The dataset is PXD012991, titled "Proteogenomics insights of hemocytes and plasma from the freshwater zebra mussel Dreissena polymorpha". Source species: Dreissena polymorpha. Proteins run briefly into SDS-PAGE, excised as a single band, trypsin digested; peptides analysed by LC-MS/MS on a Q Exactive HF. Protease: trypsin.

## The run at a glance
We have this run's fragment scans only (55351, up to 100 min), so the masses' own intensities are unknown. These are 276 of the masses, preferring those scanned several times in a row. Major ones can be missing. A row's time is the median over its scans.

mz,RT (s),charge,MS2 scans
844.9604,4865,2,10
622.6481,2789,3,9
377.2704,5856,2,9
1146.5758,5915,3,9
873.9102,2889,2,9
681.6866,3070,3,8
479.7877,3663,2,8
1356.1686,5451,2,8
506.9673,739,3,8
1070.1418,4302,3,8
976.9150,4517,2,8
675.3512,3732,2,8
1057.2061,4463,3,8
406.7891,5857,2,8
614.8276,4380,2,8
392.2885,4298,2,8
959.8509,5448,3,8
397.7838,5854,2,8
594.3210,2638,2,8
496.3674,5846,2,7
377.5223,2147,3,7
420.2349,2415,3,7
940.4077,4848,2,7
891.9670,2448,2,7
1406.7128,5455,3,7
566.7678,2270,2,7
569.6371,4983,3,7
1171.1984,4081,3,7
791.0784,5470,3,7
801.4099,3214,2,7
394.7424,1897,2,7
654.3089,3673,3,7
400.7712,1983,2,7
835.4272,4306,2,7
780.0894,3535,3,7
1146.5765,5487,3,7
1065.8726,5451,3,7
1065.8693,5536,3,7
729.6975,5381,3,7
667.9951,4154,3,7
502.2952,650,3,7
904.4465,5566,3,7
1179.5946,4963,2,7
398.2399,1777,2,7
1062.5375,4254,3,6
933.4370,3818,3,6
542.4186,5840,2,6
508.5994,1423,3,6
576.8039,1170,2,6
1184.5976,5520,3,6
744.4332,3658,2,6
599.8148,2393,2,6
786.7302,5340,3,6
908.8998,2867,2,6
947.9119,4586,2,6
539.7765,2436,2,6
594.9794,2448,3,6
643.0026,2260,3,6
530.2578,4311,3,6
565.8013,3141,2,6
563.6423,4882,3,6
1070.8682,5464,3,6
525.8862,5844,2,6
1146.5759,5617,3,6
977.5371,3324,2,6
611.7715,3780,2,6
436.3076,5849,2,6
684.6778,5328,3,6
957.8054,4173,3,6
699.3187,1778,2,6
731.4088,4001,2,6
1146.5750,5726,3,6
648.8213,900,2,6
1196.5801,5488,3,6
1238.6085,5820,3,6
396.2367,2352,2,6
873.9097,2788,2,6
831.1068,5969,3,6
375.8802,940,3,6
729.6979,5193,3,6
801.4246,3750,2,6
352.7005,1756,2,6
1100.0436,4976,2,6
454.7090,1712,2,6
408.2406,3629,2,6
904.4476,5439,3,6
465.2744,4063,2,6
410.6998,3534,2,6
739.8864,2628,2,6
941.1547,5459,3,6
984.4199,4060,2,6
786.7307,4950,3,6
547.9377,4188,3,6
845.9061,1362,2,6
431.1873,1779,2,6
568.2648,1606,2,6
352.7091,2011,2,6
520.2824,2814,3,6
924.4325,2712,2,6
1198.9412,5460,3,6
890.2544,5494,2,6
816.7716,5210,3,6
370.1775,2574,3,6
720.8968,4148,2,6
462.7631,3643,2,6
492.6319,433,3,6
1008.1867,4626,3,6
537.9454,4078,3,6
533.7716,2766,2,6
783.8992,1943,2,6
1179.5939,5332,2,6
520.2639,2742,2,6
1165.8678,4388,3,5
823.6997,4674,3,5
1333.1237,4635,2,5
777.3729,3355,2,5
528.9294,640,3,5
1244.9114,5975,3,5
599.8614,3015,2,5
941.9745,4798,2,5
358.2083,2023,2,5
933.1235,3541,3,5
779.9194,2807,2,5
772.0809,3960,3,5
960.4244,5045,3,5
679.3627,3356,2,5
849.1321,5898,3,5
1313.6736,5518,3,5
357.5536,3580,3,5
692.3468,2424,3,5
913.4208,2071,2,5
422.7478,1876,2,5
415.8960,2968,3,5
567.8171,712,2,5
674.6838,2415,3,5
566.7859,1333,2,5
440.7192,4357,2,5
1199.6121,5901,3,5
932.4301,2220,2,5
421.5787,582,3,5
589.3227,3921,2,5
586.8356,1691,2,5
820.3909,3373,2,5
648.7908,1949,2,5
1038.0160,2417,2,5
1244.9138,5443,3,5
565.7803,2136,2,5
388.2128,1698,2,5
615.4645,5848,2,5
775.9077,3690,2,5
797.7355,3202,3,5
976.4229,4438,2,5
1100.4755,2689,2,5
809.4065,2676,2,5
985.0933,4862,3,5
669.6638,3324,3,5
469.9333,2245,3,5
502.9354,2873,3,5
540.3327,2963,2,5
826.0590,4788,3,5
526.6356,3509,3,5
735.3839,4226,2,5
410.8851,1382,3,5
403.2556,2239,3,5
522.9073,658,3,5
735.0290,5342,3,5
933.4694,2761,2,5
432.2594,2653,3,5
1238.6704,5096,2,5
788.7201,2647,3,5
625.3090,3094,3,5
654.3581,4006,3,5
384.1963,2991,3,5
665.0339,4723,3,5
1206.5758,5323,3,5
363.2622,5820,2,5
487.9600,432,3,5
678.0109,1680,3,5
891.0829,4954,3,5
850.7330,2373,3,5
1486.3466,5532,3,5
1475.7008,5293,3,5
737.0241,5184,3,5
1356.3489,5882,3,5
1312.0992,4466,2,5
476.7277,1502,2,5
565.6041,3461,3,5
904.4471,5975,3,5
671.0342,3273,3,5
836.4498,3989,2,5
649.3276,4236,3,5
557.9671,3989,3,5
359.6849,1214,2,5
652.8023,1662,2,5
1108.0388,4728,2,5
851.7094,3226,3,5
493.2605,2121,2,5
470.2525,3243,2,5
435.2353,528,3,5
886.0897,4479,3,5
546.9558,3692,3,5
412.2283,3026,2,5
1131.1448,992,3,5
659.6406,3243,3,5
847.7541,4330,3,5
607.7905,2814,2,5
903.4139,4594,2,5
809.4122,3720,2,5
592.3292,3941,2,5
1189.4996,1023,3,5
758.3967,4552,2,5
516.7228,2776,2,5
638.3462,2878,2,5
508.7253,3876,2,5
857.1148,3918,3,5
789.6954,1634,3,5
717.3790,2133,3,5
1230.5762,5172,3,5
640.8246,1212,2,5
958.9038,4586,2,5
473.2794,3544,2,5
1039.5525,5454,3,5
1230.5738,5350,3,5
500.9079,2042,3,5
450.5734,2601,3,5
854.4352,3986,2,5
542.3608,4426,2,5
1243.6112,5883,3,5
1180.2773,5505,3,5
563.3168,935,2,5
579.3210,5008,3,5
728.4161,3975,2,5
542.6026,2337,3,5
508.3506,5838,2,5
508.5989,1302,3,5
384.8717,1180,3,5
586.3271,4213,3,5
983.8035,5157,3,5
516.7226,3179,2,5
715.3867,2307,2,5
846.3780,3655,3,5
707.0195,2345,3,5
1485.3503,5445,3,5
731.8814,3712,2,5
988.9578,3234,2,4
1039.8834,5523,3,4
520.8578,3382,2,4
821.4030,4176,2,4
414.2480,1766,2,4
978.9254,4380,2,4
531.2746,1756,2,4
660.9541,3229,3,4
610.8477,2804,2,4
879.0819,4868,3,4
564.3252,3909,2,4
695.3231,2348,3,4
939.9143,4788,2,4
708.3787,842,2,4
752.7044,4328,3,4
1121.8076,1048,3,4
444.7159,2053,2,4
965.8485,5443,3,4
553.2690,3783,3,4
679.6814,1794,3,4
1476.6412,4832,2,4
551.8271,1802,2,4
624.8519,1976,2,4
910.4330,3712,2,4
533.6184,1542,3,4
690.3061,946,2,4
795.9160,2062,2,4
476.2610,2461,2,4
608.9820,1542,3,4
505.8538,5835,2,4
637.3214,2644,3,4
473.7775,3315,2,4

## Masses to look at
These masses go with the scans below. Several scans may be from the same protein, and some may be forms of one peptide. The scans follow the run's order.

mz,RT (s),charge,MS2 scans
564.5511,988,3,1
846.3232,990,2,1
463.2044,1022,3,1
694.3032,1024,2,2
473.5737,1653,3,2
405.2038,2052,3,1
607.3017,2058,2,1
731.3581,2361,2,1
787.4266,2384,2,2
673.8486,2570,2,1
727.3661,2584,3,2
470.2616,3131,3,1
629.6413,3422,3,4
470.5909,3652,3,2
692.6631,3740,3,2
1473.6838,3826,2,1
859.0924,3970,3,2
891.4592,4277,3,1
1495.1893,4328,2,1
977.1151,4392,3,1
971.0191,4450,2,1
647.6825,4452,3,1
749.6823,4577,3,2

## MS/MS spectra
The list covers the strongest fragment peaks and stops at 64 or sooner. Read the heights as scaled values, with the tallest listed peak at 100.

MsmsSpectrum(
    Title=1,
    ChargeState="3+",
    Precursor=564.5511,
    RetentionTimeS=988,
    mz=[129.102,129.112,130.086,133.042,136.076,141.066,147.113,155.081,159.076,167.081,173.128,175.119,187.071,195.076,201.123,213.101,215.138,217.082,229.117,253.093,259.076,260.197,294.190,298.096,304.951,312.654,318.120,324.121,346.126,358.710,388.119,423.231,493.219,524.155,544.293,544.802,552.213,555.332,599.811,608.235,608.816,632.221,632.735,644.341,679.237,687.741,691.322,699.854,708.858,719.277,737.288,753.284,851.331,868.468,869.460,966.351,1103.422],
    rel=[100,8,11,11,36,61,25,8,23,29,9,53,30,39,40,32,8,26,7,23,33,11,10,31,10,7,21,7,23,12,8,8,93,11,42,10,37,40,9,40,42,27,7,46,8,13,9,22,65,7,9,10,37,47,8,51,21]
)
Likeliest peptide: ADIEC[+57.0215]HDNEDGTC[+57.0215]R - firm
Source protein: Uncharacterized protein (DPMN_118122, A0A9D4JN80)
Identified fragments: y1 = 175.119, y4 = 493.219, y6 = 737.288, y7 = 851.331, y8 = 966.351, y9 = 1103.422, y9++ = 552.213, y10++ = 632.221, y12++ = 753.284, b2 = 187.071, y2-NH3 = 318.120, y6-H2O = 719.277, y11-H2O++ = 687.741, a2 = 159.076, imm. C(cam) = 133.042

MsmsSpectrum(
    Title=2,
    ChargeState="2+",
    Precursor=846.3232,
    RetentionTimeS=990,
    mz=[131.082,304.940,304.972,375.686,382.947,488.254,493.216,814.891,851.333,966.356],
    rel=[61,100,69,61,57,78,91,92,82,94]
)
Same neutral mass as scan 1, in a different charge state and at about the same time. The peaks in common include that scan's y4, y7 and y8.
Likeliest peptide: ADIEC[+57.0215]HDNEDGTC[+57.0215]R - tentative
Source protein: Uncharacterized protein (DPMN_118122, A0A9D4JN80), if the peptide is right
Identified fragments: y4 = 493.216, y7 = 851.333, y8 = 966.356

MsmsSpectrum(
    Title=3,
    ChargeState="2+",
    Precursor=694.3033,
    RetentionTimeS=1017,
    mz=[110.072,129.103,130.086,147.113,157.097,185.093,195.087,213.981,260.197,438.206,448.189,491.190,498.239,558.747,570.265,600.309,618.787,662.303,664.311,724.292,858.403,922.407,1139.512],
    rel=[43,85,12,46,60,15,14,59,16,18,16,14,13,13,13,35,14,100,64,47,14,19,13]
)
Likeliest peptide: SPSGHEEPC[+57.0215]M[+15.9949]LK - firm
Source protein: Uncharacterized protein (DPMN_118122, A0A9D4JN80)
Identified fragments: y1 = 147.113, y2 = 260.197, y5 = 664.311, y7 = 922.407, y9++ = 558.747, b2 = 185.093, b7 = 724.292, b9++ = 491.190, y1-H2O = 129.103, y1-NH3 = 130.086, y7-CH4SO = 858.403, y10-CH4SO = 1139.512, b5-H2O = 448.189, a2 = 157.097, precursor-CH4SO++ = 662.303, internal-GH = 195.087, imm. H = 110.072

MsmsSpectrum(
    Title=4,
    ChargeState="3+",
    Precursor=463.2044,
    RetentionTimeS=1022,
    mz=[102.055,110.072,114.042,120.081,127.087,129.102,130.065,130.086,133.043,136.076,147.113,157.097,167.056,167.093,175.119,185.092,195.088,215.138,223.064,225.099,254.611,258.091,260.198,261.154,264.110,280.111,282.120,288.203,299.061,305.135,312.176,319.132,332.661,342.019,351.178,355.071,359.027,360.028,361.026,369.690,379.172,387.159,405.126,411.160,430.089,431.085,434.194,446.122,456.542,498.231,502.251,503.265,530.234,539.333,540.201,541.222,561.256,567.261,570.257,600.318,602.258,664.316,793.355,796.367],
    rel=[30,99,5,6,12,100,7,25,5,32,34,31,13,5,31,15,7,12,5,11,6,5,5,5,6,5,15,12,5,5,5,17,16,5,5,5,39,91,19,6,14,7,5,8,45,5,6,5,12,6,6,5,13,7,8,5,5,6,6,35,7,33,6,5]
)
Same neutral mass as scan 3, at another charge and at about the same time. Shared peaks include scan 3's b2, y1, y2 and y5.
Likeliest peptide: SPSGHEEPC[+57.0215]M[+15.9949]LK - firm
Source protein: Uncharacterized protein (DPMN_118122, A0A9D4JN80)
Identified fragments: y1 = 147.113, y2 = 260.198, y4 = 567.261, y5 = 664.316, y5++ = 332.661, y6 = 793.355, y8++ = 530.234, y10++ = 602.258, y11+++ = 434.194, b2 = 185.092, y1-H2O = 129.102, y1-NH3 = 130.086, y4-CH4SO = 503.265, y5-CH4SO = 600.318, y8-CH4SO++ = 498.231, y10-CH4SO++ = 570.257, a2 = 157.097, internal-SGH-H2O = 264.110, internal-SGH = 282.120, internal-PSGH = 379.172, internal-PC[+57.0215]M[+15.9949] = 405.126, internal-SGHE = 411.160, imm. E = 102.055, imm. H = 110.072, imm. C(cam) = 133.043

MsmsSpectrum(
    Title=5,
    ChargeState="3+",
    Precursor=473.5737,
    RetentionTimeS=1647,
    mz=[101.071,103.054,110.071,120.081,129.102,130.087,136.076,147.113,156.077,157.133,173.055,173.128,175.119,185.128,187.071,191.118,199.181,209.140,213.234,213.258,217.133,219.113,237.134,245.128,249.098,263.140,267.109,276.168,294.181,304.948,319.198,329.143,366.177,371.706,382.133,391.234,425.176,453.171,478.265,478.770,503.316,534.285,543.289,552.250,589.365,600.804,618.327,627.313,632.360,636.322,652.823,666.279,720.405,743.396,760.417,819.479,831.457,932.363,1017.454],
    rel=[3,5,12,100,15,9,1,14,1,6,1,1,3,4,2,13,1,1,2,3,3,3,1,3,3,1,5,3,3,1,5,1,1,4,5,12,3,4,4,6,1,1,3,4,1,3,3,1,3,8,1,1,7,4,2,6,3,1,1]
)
Likeliest peptide: FADEHVNKSPFK - firm
Source protein: Uncharacterized protein (DPMN_118122, A0A9D4JN80)
Identified fragments: y1 = 147.113, y2 = 294.181, y3 = 391.234, y4 = 478.265, y6 = 720.405, y7 = 819.479, y8++ = 478.770, y9++ = 543.289, y10++ = 600.804, y11++ = 636.322, b2 = 219.113, y1-H2O = 129.102, y1-NH3 = 130.087, y9-H2O++ = 534.285, y11-H2O++ = 627.313, a2 = 191.118, internal-AD = 187.071, internal-HV-CO = 209.140, internal-PF-CO = 217.133, internal-HV = 237.134, internal-PF = 245.128, internal-EH-H2O = 249.098, internal-EH = 267.109, internal-EHV = 366.177, internal-DEH = 382.133, internal-ADEH = 453.171, imm. H = 110.071, imm. F = 120.081
Further peaks fit a co-eluting peptide: LAQEALTAK [z=2] - b2 = 185.128, y3 = 319.198, y5 = 503.316, y6 = 632.360, y7 = 760.417, y8 = 831.457

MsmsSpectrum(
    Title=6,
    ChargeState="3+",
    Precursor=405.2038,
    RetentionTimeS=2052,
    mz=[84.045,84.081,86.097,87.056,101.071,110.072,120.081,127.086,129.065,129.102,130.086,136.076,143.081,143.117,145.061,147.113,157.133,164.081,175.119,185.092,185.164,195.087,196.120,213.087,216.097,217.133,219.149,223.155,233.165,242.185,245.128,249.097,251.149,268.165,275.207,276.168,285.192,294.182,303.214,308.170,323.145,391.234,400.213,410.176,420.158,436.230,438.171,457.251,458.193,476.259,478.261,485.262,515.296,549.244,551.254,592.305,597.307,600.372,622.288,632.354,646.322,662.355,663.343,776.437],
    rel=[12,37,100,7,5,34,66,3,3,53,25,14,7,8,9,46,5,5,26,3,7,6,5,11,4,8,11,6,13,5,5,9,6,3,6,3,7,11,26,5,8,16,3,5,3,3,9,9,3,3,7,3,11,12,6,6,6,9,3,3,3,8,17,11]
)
Likeliest peptide: N[+0.9840]GQHIANSPFK - good
Source protein: Uncharacterized protein (DPMN_118122, A0A9D4JN80)
Identified fragments: y1 = 147.113, y2 = 294.182, y3 = 391.234, y3++ = 196.120, y4 = 478.261, y5 = 592.305, y6 = 663.343, y7 = 776.437, y8++ = 457.251, b4 = 438.171, b5 = 551.254, b6 = 622.288, y1-H2O = 129.102, y1-NH3 = 130.086, y2-H2O = 276.168, y6-NH3 = 646.322, b4-H2O = 420.158, a2 = 145.061, a4 = 410.176, internal-SP = 185.092, internal-PF-CO = 217.133, internal-HI-CO = 223.155, internal-PF = 245.128, internal-HI = 251.149, internal-GQH = 323.145, internal-GQHI = 436.230, imm. Q-NH3 = 84.045, imm. K-NH3 = 84.081, imm. L/I = 86.097, imm. N = 87.056, imm. Q = 101.071, imm. H = 110.072, imm. F = 120.081

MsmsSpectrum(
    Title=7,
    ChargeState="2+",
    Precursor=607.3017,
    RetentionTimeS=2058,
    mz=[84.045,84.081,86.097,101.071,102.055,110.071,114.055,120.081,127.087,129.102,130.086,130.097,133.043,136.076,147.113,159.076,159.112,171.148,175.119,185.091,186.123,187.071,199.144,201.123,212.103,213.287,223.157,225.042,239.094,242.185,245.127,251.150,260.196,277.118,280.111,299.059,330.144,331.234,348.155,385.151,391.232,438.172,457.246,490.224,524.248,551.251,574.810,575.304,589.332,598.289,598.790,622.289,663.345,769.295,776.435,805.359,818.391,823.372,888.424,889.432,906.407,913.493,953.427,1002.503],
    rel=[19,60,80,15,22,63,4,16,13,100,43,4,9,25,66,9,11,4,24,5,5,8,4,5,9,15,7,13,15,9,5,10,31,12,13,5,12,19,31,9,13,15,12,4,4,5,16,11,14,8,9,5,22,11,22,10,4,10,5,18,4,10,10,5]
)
The same neutral mass as scan 6, at another charge and at about the same time. The peaks in common include scan 6's b4, b5, b6, y1, y3, y6, y7 and y8++.
Likeliest peptide: N[+0.9840]GQHIANSPFK - good; NGQ[+0.9840]HIANSPFK - speculative
Same sequence; the site is what is uncertain.
Source protein: Uncharacterized protein (DPMN_118122, A0A9D4JN80)
Identified fragments (best match): y1 = 147.113, y3 = 391.232, y6 = 663.345, y7 = 776.435, y8 = 913.493, y8++ = 457.246, b4 = 438.172, b5 = 551.251, b6 = 622.289, b8 = 823.372, y1-H2O = 129.102, y1-NH3 = 130.086, b8-H2O = 805.359, precursor-H2O++ = 598.289, precursor-NH3++ = 598.790, imm. Q-NH3 = 84.045, imm. K-NH3 = 84.081, imm. L/I = 86.097, imm. Q = 101.071, imm. H = 110.071, imm. F = 120.081

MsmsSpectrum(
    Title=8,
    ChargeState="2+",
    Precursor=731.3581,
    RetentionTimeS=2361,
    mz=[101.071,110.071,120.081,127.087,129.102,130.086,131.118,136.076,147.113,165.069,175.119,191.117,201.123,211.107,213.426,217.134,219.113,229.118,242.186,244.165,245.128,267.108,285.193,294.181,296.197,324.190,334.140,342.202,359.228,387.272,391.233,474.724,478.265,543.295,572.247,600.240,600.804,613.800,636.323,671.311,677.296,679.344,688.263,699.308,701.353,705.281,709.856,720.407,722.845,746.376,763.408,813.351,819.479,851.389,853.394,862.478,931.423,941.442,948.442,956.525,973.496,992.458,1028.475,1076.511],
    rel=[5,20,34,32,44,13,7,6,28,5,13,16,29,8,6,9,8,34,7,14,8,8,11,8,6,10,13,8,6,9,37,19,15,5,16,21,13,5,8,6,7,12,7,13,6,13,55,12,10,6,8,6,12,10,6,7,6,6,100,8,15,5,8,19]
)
Relative to scan 5, the neutral mass is about 43.00 Da heavier. Recurring here: that scan's b2, y1, y2, y3 and y4. Shifted by that mass: that scan's y6 to 763.408, y7 to 862.478.
Likeliest peptide: FADEHVNK[+43.0058]SPFK - good
Source protein: Uncharacterized protein (DPMN_118122, A0A9D4JN80)
Identified fragments: y1 = 147.113, y2 = 294.181, y3 = 391.233, y4 = 478.265, y6 = 763.408, y7 = 862.478, b2 = 219.113, b3 = 334.140, b5 = 600.240, b6 = 699.308, b7 = 813.351, y1-H2O = 129.102, y1-NH3 = 130.086, y6-NH3 = 746.376, a2 = 191.117, a5 = 572.247, a6 = 671.311, precursor-NH3++ = 722.845, imm. H = 110.071, imm. F = 120.081

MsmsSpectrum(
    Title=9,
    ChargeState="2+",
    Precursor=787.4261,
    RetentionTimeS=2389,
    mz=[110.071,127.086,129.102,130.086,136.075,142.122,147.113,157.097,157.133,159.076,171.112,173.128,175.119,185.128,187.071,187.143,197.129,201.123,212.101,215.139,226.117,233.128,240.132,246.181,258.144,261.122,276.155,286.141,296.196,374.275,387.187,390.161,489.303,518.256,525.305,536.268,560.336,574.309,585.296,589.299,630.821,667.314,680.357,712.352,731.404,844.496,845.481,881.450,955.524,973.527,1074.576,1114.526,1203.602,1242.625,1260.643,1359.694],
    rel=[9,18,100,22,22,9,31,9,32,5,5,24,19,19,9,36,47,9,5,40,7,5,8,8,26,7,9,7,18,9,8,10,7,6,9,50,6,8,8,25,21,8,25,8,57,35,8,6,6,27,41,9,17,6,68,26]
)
Likeliest peptide: ITVGETELGNADKVK - firm
Source protein: Uncharacterized protein (DPMN_118122, A0A9D4JN80)
Identified fragments: y1 = 147.113, y2 = 246.181, y3 = 374.275, y4 = 489.303, y5 = 560.336, y7 = 731.404, y8 = 844.496, y9 = 973.527, y10 = 1074.576, y11 = 1203.602, y12 = 1260.643, y12++ = 630.821, y13 = 1359.694, y13++ = 680.357, b2 = 215.139, y1-H2O = 129.102, y1-NH3 = 130.086, y9-H2O = 955.524, y12-H2O = 1242.625, b2-H2O = 197.129, b3-H2O = 296.196, b7-H2O = 712.352, a2 = 187.143, internal-VG = 157.097, internal-GE-CO = 159.076, internal-LG = 171.112, internal-TV-CO = 173.128, internal-GE = 187.071, internal-TV = 201.123, internal-TVG-H2O = 240.132, internal-TVG = 258.144, internal-VGE = 286.141, internal-TVGE = 387.187

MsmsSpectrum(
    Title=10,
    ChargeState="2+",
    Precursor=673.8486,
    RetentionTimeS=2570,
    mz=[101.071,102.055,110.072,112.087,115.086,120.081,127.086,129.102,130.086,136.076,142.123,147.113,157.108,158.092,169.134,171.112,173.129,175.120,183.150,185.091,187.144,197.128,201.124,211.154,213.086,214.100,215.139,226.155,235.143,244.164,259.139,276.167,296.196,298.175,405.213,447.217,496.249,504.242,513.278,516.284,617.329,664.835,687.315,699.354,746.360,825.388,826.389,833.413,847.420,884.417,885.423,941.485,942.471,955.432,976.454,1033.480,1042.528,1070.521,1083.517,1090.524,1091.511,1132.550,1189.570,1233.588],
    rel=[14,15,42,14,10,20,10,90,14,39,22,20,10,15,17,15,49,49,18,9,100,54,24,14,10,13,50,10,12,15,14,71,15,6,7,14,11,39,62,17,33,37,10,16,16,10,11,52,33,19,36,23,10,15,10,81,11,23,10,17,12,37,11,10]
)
Relative to scan 9, this peptide measures about 227.15 Da lighter. Shared peaks include scan 9's b2 and y1. Moved by the same mass: that scan's y7 to 504.242 (y5 here), y8 to 617.329 (y6 here), y9 to 746.360 (y7 here), y10 to 847.420 (y8 here), y11 to 976.454 (y9 here).
Likeliest peptide: ITVGETELGNADK - good
Source protein: Uncharacterized protein (DPMN_118122, A0A9D4JN80)
Identified fragments: y1 = 147.113, y4 = 447.217, y5 = 504.242, y6 = 617.329, y7 = 746.360, y8 = 847.420, y9 = 976.454, y10 = 1033.480, y11 = 1132.550, y12 = 1233.588, b2 = 215.139, y1-H2O = 129.102, y1-NH3 = 130.086, b2-H2O = 197.128, b3-H2O = 296.196, a2 = 187.144, precursor-H2O++ = 664.835, imm. E = 102.055

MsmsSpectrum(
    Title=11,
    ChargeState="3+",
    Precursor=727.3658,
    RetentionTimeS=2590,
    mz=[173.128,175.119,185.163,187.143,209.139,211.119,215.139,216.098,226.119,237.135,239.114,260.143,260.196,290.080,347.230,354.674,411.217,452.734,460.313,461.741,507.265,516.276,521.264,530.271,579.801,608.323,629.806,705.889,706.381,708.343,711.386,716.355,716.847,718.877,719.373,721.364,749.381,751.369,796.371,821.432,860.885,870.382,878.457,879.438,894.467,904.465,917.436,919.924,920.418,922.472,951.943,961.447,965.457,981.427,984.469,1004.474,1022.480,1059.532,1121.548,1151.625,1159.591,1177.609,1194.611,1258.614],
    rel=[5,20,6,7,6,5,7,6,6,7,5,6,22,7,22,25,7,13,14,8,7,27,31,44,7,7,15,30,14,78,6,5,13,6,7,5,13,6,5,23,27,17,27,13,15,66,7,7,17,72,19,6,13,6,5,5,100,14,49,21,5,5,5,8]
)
Likeliest peptide: HREAVDITHVGSEC[+57.0215]ELSLK - firm
Source protein: Uncharacterized protein (DPMN_118122, A0A9D4JN80)
Identified fragments: y2 = 260.196, y3 = 347.230, y4 = 460.313, y6 = 749.381, y8 = 965.457, y9 = 1022.480, y10 = 1121.548, y11 = 1258.614, y11++ = 629.806, y16++ = 879.438, b6 = 708.343, b6++ = 354.674, b7 = 821.432, b7++ = 411.217, b8 = 922.472, b8++ = 461.741, b9 = 1059.532, b9++ = 530.271, b10++ = 579.801, b11++ = 608.323, b13++ = 716.355, b14++ = 796.371, b15++ = 860.885, b16++ = 917.436, y9-H2O = 1004.474, b4-NH3++ = 239.114, b8-H2O = 904.465, b8-H2O++ = 452.734, b9-H2O++ = 521.264, b17-H2O++ = 951.943, precursor-H2O+++ = 721.364, internal-IT-CO = 187.143, internal-HV-CO = 209.139, internal-IT = 215.139, internal-HV = 237.135, internal-EC[+57.0215] = 290.080

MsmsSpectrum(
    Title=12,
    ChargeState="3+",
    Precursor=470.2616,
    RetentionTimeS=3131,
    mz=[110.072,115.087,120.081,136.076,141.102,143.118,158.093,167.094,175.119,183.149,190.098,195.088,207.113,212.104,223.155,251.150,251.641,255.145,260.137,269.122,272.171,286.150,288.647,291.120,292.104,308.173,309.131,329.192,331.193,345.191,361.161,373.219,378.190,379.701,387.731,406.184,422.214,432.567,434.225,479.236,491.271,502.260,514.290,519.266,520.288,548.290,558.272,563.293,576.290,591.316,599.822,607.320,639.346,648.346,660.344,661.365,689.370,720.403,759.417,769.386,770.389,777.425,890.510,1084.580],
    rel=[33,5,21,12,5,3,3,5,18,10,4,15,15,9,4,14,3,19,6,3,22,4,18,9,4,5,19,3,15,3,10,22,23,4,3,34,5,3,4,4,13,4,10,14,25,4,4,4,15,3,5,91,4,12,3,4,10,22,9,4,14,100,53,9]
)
Likeliest peptide: LPNGHLGISFTPR - firm
Source protein: Uncharacterized protein (DPMN_118122, A0A9D4JN80)
Identified fragments: y1 = 175.119, y2 = 272.171, y3 = 373.219, y4 = 520.288, y5 = 607.320, y6 = 720.403, y7 = 777.425, y8 = 890.510, y9++ = 514.290, y10 = 1084.580, y11++ = 599.822, y12++ = 648.346, y12+++ = 432.567, b5 = 519.266, b5++ = 260.137, b7 = 689.370, b7++ = 345.191, y1-NH3 = 158.093, y2-NH3 = 255.145, y4-H2O++ = 251.641, y7-H2O = 759.417, y12-H2O++ = 639.346, a2 = 183.149, a5 = 491.271, internal-GH-CO = 167.094, internal-GH = 195.088, internal-PN = 212.104, internal-HL-CO = 223.155, internal-HL = 251.150, internal-PNG = 269.122, internal-GHL = 308.173, internal-NGH = 309.131, internal-PNGH = 406.184, internal-NGHL = 422.214, internal-PNGHLG = 576.290, imm. H = 110.072, imm. F = 120.081

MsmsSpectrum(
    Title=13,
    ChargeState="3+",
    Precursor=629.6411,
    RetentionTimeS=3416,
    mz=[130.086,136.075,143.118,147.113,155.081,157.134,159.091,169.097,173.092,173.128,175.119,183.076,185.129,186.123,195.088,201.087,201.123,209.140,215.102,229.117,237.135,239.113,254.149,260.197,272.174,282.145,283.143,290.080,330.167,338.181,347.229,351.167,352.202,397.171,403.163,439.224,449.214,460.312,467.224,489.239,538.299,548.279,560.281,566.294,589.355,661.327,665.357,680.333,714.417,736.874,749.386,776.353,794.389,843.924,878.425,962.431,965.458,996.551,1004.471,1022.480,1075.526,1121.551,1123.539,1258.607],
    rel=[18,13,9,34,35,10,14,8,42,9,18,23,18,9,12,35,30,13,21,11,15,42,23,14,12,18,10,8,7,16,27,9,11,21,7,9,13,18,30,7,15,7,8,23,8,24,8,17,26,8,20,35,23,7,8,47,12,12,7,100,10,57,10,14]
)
Relative to scan 11, the neutral mass is about 293.17 Da lighter. Recurring here: scan 11's y2, y3, y4, y6, y8, y9, y10 and y11.
Likeliest peptide: EAVDITHVGSEC[+57.0215]ELSLK - firm
Source protein: Uncharacterized protein (DPMN_118122, A0A9D4JN80)
Identified fragments: y1 = 147.113, y2 = 260.197, y3 = 347.229, y4 = 460.312, y5 = 589.355, y6 = 749.386, y7 = 878.425, y8 = 965.458, y9 = 1022.480, y10 = 1121.551, y11 = 1258.607, y12++ = 680.333, y13++ = 736.874, y14++ = 794.389, y15++ = 843.924, b2 = 201.087, y1-NH3 = 130.086, y9-H2O = 1004.471, b2-H2O = 183.076, b3-H2O = 282.145, b4-H2O = 397.171, a2 = 173.092, internal-LS-CO = 173.128, internal-LS = 201.123, internal-HV-CO = 209.140, internal-VD = 215.102, internal-DI = 229.117, internal-HV = 237.135, internal-TH = 239.113, internal-EC[+57.0215] = 290.080, internal-DIT = 330.167, internal-THV = 338.181, internal-C[+57.0215]EL = 403.163, internal-DITH = 467.224

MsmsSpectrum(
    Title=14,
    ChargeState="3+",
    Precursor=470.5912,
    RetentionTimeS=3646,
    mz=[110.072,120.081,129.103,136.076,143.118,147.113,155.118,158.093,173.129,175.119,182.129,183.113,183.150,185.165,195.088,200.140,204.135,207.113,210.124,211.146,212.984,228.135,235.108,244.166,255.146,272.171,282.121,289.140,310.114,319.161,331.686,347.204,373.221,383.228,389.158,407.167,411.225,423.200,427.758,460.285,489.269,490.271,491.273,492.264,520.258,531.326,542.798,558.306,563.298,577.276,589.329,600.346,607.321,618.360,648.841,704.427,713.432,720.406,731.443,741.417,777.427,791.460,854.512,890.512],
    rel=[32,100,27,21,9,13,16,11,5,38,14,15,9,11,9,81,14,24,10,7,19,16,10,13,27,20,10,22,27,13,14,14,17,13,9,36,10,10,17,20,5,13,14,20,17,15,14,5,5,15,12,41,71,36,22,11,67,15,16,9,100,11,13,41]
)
Relative to scan 12, the neutral mass is about 0.99 Da heavier. Recurring here: scan 12's y1, y2, y3, y5, y6, y7 and y8. Shifted by that mass, divided by the ion's charge: that scan's b5 to 520.258, y12++ to 648.841.
Likeliest peptide: LPN[+0.9840]GHLGISFTPR - firm
Source protein: Uncharacterized protein (DPMN_118122, A0A9D4JN80)
Identified fragments: y1 = 175.119, y2 = 272.171, y3 = 373.221, y5 = 607.321, y6 = 720.406, y7 = 777.427, y8 = 890.512, y10++ = 542.798, y12++ = 648.841, b2 = 211.146, b5 = 520.258, y1-NH3 = 158.093, y2-NH3 = 255.146, a2 = 183.150, internal-N[+0.9840]GH = 310.114, internal-PN[+0.9840]GH = 407.167, internal-N[+0.9840]GHL = 423.200, internal-PN[+0.9840]GHLG = 577.276, imm. H = 110.072, imm. F = 120.081

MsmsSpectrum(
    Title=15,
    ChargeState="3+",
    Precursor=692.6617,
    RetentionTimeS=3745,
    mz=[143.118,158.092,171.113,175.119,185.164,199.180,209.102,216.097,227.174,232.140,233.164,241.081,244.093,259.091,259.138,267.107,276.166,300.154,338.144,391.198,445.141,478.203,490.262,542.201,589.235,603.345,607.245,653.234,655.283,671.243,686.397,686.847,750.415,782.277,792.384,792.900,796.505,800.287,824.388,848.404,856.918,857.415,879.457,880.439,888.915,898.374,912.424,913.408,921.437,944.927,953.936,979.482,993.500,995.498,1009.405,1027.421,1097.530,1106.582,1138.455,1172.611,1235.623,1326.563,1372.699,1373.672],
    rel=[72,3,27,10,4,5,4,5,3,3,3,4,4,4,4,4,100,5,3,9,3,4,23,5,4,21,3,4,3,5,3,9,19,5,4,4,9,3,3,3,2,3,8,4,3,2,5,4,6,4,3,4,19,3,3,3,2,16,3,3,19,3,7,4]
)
Likeliest peptide: GLEEGM[+15.9949]AHEINEFIVDTR - firm
Source protein: Uncharacterized protein (DPMN_118122, A0A9D4JN80)
Identified fragments: y1 = 175.119, y2 = 276.166, y3 = 391.198, y4 = 490.262, y5 = 603.345, y6 = 750.415, y7 = 879.457, y8 = 993.500, y9 = 1106.582, y10 = 1235.623, y11++ = 686.847, y14++ = 824.388, y15++ = 888.915, b2 = 171.113, b3 = 300.154, b12 = 1326.563, y1-NH3 = 158.092, y2-NH3 = 259.138, y15-CH4SO++ = 856.918, y16-NH3++ = 944.927, a2 = 143.118, internal-AH = 209.102, internal-NE-CO = 216.097, internal-EE-H2O = 241.081, internal-NE = 244.093, internal-EE = 259.091, internal-HE = 267.107, internal-AHE = 338.144, y15-CH4SO++ iso1 = 857.415

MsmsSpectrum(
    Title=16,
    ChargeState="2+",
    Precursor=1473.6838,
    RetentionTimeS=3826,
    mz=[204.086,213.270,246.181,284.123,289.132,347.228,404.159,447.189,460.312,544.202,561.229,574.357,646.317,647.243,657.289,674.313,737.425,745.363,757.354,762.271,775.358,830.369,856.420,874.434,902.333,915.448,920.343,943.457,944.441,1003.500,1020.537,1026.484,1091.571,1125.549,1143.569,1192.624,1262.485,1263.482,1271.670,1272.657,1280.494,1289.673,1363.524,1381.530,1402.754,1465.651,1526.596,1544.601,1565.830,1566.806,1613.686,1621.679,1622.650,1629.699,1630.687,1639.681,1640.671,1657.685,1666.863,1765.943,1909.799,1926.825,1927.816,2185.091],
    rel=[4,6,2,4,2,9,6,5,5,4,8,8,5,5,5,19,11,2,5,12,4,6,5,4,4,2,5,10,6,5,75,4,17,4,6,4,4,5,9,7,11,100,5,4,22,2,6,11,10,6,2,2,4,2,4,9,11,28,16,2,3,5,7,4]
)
Likeliest peptide: C[+57.0215]KDNEDGTC[+57.0215]TVTYLPTAPGEYNITVK - firm
Source protein: Uncharacterized protein (DPMN_118122, A0A9D4JN80)
Identified fragments: y2 = 246.181, y3 = 347.228, y4 = 460.312, y5 = 574.357, y6 = 737.425, y9 = 1020.537, y10 = 1091.571, y11 = 1192.624, y12 = 1289.673, y13 = 1402.754, y14 = 1565.830, y15 = 1666.863, y16 = 1765.943, y20 = 2185.091, b2 = 289.132, b3 = 404.159, b5 = 647.243, b6 = 762.271, b8 = 920.343, b11 = 1280.494, b12 = 1381.530, b13 = 1544.601, b14 = 1657.685, b17 = 1926.825, y9-NH3 = 1003.500, y12-H2O = 1271.670, y12-NH3 = 1272.657, b8-H2O = 902.333, b11-H2O = 1262.485, b12-H2O = 1363.524, b13-H2O = 1526.596, b14-H2O = 1639.681, b14-NH3 = 1640.671, b17-NH3 = 1909.799, a14 = 1629.699, internal-PGE = 284.123, internal-PGEY = 447.189, internal-PGEYN = 561.229, internal-PGEYNI = 674.313, b11-H2O iso1 = 1263.482, b17 iso1 = 1927.816

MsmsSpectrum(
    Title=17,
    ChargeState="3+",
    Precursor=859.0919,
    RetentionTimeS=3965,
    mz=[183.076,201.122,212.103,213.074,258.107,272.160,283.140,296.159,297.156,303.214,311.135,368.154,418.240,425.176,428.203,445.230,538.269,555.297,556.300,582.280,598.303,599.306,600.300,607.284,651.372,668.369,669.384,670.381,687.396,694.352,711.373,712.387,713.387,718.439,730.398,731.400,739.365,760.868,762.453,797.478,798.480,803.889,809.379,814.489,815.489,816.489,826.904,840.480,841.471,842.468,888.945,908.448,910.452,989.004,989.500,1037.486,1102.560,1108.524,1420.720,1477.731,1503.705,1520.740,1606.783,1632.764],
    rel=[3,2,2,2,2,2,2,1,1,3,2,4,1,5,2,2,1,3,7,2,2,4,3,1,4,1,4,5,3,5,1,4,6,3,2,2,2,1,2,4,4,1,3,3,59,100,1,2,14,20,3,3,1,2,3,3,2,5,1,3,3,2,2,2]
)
Likeliest peptide: not identified

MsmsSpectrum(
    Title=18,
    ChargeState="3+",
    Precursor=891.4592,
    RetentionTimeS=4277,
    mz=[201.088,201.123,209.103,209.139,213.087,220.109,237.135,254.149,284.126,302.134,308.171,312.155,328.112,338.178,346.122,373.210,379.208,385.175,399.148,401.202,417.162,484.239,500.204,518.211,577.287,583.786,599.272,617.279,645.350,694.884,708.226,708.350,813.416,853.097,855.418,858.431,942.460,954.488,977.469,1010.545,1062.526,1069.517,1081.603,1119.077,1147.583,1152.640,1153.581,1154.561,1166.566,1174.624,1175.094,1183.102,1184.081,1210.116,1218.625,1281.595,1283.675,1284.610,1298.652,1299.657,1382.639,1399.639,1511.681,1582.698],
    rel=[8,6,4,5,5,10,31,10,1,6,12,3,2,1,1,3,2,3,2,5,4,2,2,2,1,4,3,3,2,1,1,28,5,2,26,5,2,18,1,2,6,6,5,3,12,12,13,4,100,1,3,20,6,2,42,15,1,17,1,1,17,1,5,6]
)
Likeliest peptide: VHAAGLGLIRGEVDMPNEFNIYTR - good
Source protein: Uncharacterized protein (DPMN_118122, A0A9D4JN80)
Identified fragments: y6 = 813.416, y7 = 942.460, y9 = 1153.581, y9++ = 577.287, y10 = 1284.610, y11 = 1399.639, y16++ = 977.469, y18++ = 1062.526, y19++ = 1119.077, y20++ = 1147.583, y21++ = 1183.102, y22++ = 1218.625, y23+++ = 858.431, b2 = 237.135, b3 = 308.171, b4 = 379.208, b14++ = 694.884, y22-NH3++ = 1210.116, a2 = 209.139

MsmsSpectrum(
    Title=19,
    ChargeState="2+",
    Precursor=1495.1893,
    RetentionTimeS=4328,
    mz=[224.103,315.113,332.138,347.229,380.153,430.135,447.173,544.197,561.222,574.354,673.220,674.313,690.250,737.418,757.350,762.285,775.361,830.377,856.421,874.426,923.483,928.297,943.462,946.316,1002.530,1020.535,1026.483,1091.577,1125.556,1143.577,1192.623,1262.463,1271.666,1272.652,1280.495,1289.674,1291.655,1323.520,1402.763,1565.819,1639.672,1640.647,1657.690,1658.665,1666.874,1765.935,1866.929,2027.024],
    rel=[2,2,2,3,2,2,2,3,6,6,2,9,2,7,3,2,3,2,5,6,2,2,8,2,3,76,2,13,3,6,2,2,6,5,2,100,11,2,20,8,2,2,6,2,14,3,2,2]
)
Compared with scan 16, this peptide measures about 43.01 Da heavier. The peaks in common include that scan's y9, y10, y11, y12, y13, y14, y15 and y16. Shifted by that mass: that scan's b2 to 332.138, b5 to 690.250.
Likeliest peptide: C[+57.0215]K[+43.0058]DNEDGTC[+57.0215]TVTYLPTAPGEYNITVK - good
Source protein: Uncharacterized protein (DPMN_118122, A0A9D4JN80)
Identified fragments: y3 = 347.229, y5 = 574.354, y6 = 737.418, y8 = 923.483, y9 = 1020.535, y10 = 1091.577, y11 = 1192.623, y12 = 1289.674, y13 = 1402.763, y14 = 1565.819, y15 = 1666.874, y16 = 1765.935, y18 = 2027.024, b2 = 332.138, b5 = 690.250, y9-H2O = 1002.530, y12-H2O = 1271.666, y12-NH3 = 1272.652, b2-NH3 = 315.113, b3-NH3 = 430.135, b5-NH3 = 673.220, b8-NH3 = 946.316, internal-PGEYNI = 674.313

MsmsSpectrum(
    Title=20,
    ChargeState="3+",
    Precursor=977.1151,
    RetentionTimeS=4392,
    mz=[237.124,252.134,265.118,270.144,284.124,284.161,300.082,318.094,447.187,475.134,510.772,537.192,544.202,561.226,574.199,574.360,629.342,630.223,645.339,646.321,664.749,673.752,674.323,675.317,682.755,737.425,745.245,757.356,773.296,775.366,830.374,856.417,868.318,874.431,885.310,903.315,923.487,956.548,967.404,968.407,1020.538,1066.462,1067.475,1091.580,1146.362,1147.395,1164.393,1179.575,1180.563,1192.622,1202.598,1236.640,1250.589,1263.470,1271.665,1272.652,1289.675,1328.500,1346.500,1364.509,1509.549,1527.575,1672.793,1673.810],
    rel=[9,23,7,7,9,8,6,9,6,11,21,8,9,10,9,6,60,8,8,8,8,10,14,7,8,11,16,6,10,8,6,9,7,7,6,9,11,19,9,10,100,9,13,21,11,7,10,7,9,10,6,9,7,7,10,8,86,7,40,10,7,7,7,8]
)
Relative to scan 16, the neutral mass is about 17.03 Da lighter. The peaks in common include that scan's y5, y6, y9, y10, y11 and y12. Shifted by that mass: scan 16's b5 to 630.223, b6 to 745.245, b8 to 903.315, b11 to 1263.470, b12 to 1364.509.
Likeliest peptide: C[+39.9949]KDNEDGTC[+57.0215]TVTYLPTAPGEYNITVK - fair
Source protein: Uncharacterized protein (DPMN_118122, A0A9D4JN80), if the peptide is right
Identified fragments: y5 = 574.360, y6 = 737.425, y8 = 923.487, y9 = 1020.538, y9++ = 510.772, y10 = 1091.580, y11 = 1192.622, y12 = 1289.675, y12++ = 645.339, b5 = 630.223, b6 = 745.245, b8 = 903.315, b10 = 1164.393, b11 = 1263.470, b12 = 1364.509, b12++ = 682.755, b13 = 1527.575, y12-H2O = 1271.665, y12-NH3 = 1272.652, b8-H2O = 885.310, b12-H2O = 1346.500, b12-H2O++ = 673.752, b13-H2O = 1509.549, internal-TY-CO = 237.124, internal-PTA-H2O = 252.134, internal-TY = 265.118, internal-PTA = 270.144, internal-PGE = 284.124, internal-PGEY = 447.187

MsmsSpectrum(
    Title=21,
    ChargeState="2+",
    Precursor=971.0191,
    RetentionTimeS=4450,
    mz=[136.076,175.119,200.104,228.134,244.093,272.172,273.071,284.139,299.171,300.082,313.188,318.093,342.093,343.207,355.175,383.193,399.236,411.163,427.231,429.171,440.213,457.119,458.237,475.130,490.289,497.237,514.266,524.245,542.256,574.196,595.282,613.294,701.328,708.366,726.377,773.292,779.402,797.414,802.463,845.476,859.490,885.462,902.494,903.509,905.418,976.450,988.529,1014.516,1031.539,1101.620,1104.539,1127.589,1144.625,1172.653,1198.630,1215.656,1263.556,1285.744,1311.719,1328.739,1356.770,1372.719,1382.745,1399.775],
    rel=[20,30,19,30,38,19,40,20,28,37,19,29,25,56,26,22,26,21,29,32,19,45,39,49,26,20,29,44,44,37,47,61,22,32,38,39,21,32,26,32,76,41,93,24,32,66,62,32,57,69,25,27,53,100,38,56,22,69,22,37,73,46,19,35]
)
Likeliest peptide: DAGAGGLALAIEGPSK[+43.0058]TEIK - good
Source protein: Uncharacterized protein (DPMN_118122, A0A9D4JN80)
Identified fragments: y4 = 490.289, y7 = 845.476, y8 = 902.494, y9 = 1031.539, y10 = 1144.625, y11 = 1215.656, y12 = 1328.739, y13 = 1399.775, b3 = 244.093, b6 = 429.171, b7 = 542.256, b8 = 613.294, b9 = 726.377, b10 = 797.414, y8-NH3 = 885.462, y9-NH3 = 1014.516, y10-NH3 = 1127.589, y11-NH3 = 1198.630, y12-NH3 = 1311.719, y13-NH3 = 1382.745, b6-H2O = 411.163, b7-H2O = 524.245, b8-H2O = 595.282, b9-H2O = 708.366, b10-H2O = 779.402, internal-AGA = 200.104, internal-GGL = 228.134, internal-AGGL = 299.171

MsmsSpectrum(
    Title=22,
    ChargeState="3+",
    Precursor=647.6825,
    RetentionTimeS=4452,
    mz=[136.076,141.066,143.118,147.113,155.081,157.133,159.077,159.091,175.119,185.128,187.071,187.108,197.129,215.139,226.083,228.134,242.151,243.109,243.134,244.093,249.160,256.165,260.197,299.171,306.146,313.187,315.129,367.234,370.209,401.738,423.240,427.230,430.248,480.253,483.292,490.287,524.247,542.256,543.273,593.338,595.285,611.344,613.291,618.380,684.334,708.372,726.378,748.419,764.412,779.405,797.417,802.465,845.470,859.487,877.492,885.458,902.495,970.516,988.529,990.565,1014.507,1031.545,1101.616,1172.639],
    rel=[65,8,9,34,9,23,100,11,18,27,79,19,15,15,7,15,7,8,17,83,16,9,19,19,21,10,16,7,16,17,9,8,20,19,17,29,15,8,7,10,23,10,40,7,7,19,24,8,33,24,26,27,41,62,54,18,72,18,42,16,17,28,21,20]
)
The same neutral mass and time as scan 21, whose b7, b8, b9, b10, y4, y7, y8 and y9 are here too. So it is probably the same peptide, though this scan can't settle it alone.
Likeliest peptide: unassigned

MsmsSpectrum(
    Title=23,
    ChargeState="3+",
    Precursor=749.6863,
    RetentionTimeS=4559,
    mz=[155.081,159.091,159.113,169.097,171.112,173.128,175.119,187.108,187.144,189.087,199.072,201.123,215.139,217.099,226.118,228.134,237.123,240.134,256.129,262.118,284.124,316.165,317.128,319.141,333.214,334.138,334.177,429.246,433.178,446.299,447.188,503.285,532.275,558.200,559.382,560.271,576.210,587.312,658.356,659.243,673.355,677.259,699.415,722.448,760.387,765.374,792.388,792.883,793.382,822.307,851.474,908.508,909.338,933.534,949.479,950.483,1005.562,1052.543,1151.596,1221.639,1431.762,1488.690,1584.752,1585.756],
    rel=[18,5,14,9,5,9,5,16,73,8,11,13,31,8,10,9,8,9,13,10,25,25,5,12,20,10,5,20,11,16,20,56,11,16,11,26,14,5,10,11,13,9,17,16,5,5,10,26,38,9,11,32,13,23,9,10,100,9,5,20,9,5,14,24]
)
Likeliest peptide: DGSC[+57.0215]GVTYSVSEPGEYLISVK - firm
Source protein: Uncharacterized protein (DPMN_118122, A0A9D4JN80)
Identified fragments: y3 = 333.214, y4 = 446.299, y5 = 559.382, y6 = 722.448, y8 = 908.508, y9 = 1005.562, y9++ = 503.285, y11 = 1221.639, b6 = 576.210, b7 = 677.259, y4-NH3++ = 215.139, b6-H2O = 558.200, b7-H2O = 659.243, b8-H2O = 822.307, b9-H2O = 909.338, internal-EPG = 284.124, internal-C[+57.0215]GV = 317.128, internal-PGEY = 447.188, internal-PGEYL = 560.271, internal-PGEYLI = 673.355

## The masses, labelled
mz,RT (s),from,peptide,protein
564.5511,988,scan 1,ADIEC[+57.0215]HDNEDGTC[+57.0215]R,Uncharacterized protein (A0A9D4JN80)
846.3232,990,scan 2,ADIEC[+57.0215]HDNEDGTC[+57.0215]R (uncertain),"Uncharacterized protein (A0A9D4JN80), if the peptide is right"
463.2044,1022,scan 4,SPSGHEEPC[+57.0215]M[+15.9949]LK,Uncharacterized protein (A0A9D4JN80)
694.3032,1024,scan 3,SPSGHEEPC[+57.0215]M[+15.9949]LK,Uncharacterized protein (A0A9D4JN80)
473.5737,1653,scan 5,FADEHVNKSPFK,Uncharacterized protein (A0A9D4JN80)
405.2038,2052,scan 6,N[+0.9840]GQHIANSPFK,Uncharacterized protein (A0A9D4JN80)
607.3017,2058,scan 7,N[+0.9840]GQHIANSPFK (site uncertain),Uncharacterized protein (A0A9D4JN80)
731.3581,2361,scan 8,FADEHVNK[+43.0058]SPFK,Uncharacterized protein (A0A9D4JN80)
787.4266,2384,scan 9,ITVGETELGNADKVK,Uncharacterized protein (A0A9D4JN80)
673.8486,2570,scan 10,ITVGETELGNADK,Uncharacterized protein (A0A9D4JN80)
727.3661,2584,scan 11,HREAVDITHVGSEC[+57.0215]ELSLK,Uncharacterized protein (A0A9D4JN80)
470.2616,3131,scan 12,LPNGHLGISFTPR,Uncharacterized protein (A0A9D4JN80)
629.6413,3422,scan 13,EAVDITHVGSEC[+57.0215]ELSLK,Uncharacterized protein (A0A9D4JN80)
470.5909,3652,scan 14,LPN[+0.9840]GHLGISFTPR,Uncharacterized protein (A0A9D4JN80)
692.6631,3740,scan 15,GLEEGM[+15.9949]AHEINEFIVDTR,Uncharacterized protein (A0A9D4JN80)
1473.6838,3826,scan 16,C[+57.0215]KDNEDGTC[+57.0215]TVTYLPTAPGEYNITVK,Uncharacterized protein (A0A9D4JN80)
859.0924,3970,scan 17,unknown,-
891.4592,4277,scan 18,VHAAGLGLIRGEVDMPNEFNIYTR,Uncharacterized protein (A0A9D4JN80)
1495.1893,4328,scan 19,C[+57.0215]K[+43.0058]DNEDGTC[+57.0215]TVTYLPTAPGEYNITVK,Uncharacterized protein (A0A9D4JN80)
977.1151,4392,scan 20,C[+39.9949]KDNEDGTC[+57.0215]TVTYLPTAPGEYNITVK (uncertain),"Uncharacterized protein (A0A9D4JN80), if the peptide is right"
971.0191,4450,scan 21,DAGAGGLALAIEGPSK[+43.0058]TEIK,Uncharacterized protein (A0A9D4JN80)
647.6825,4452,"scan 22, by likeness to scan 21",DAGAGGLALAIEGPSK[+43.0058]TEIK,Uncharacterized protein (A0A9D4JN80)
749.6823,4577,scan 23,DGSC[+57.0215]GVTYSVSEPGEYLISVK,Uncharacterized protein (A0A9D4JN80)

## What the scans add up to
- Scans 1, 3, 4, 5, 6, 7, 8, 9, 10, 11, 12, 13, 14, 15, 16, 18, 19, 21 and 23: 14 peptides of Uncharacterized protein (DPMN_118122, A0A9D4JN80). These scans cover residues 3087-3132, 3182-3193, 3195-3207, 3219-3244, 3249-3266, 3283-3296, 3313-3324, 3342-3360, 3436-3459 and 3485-3505 of its 3838 residues. Scans 2 and 20 may belong here too.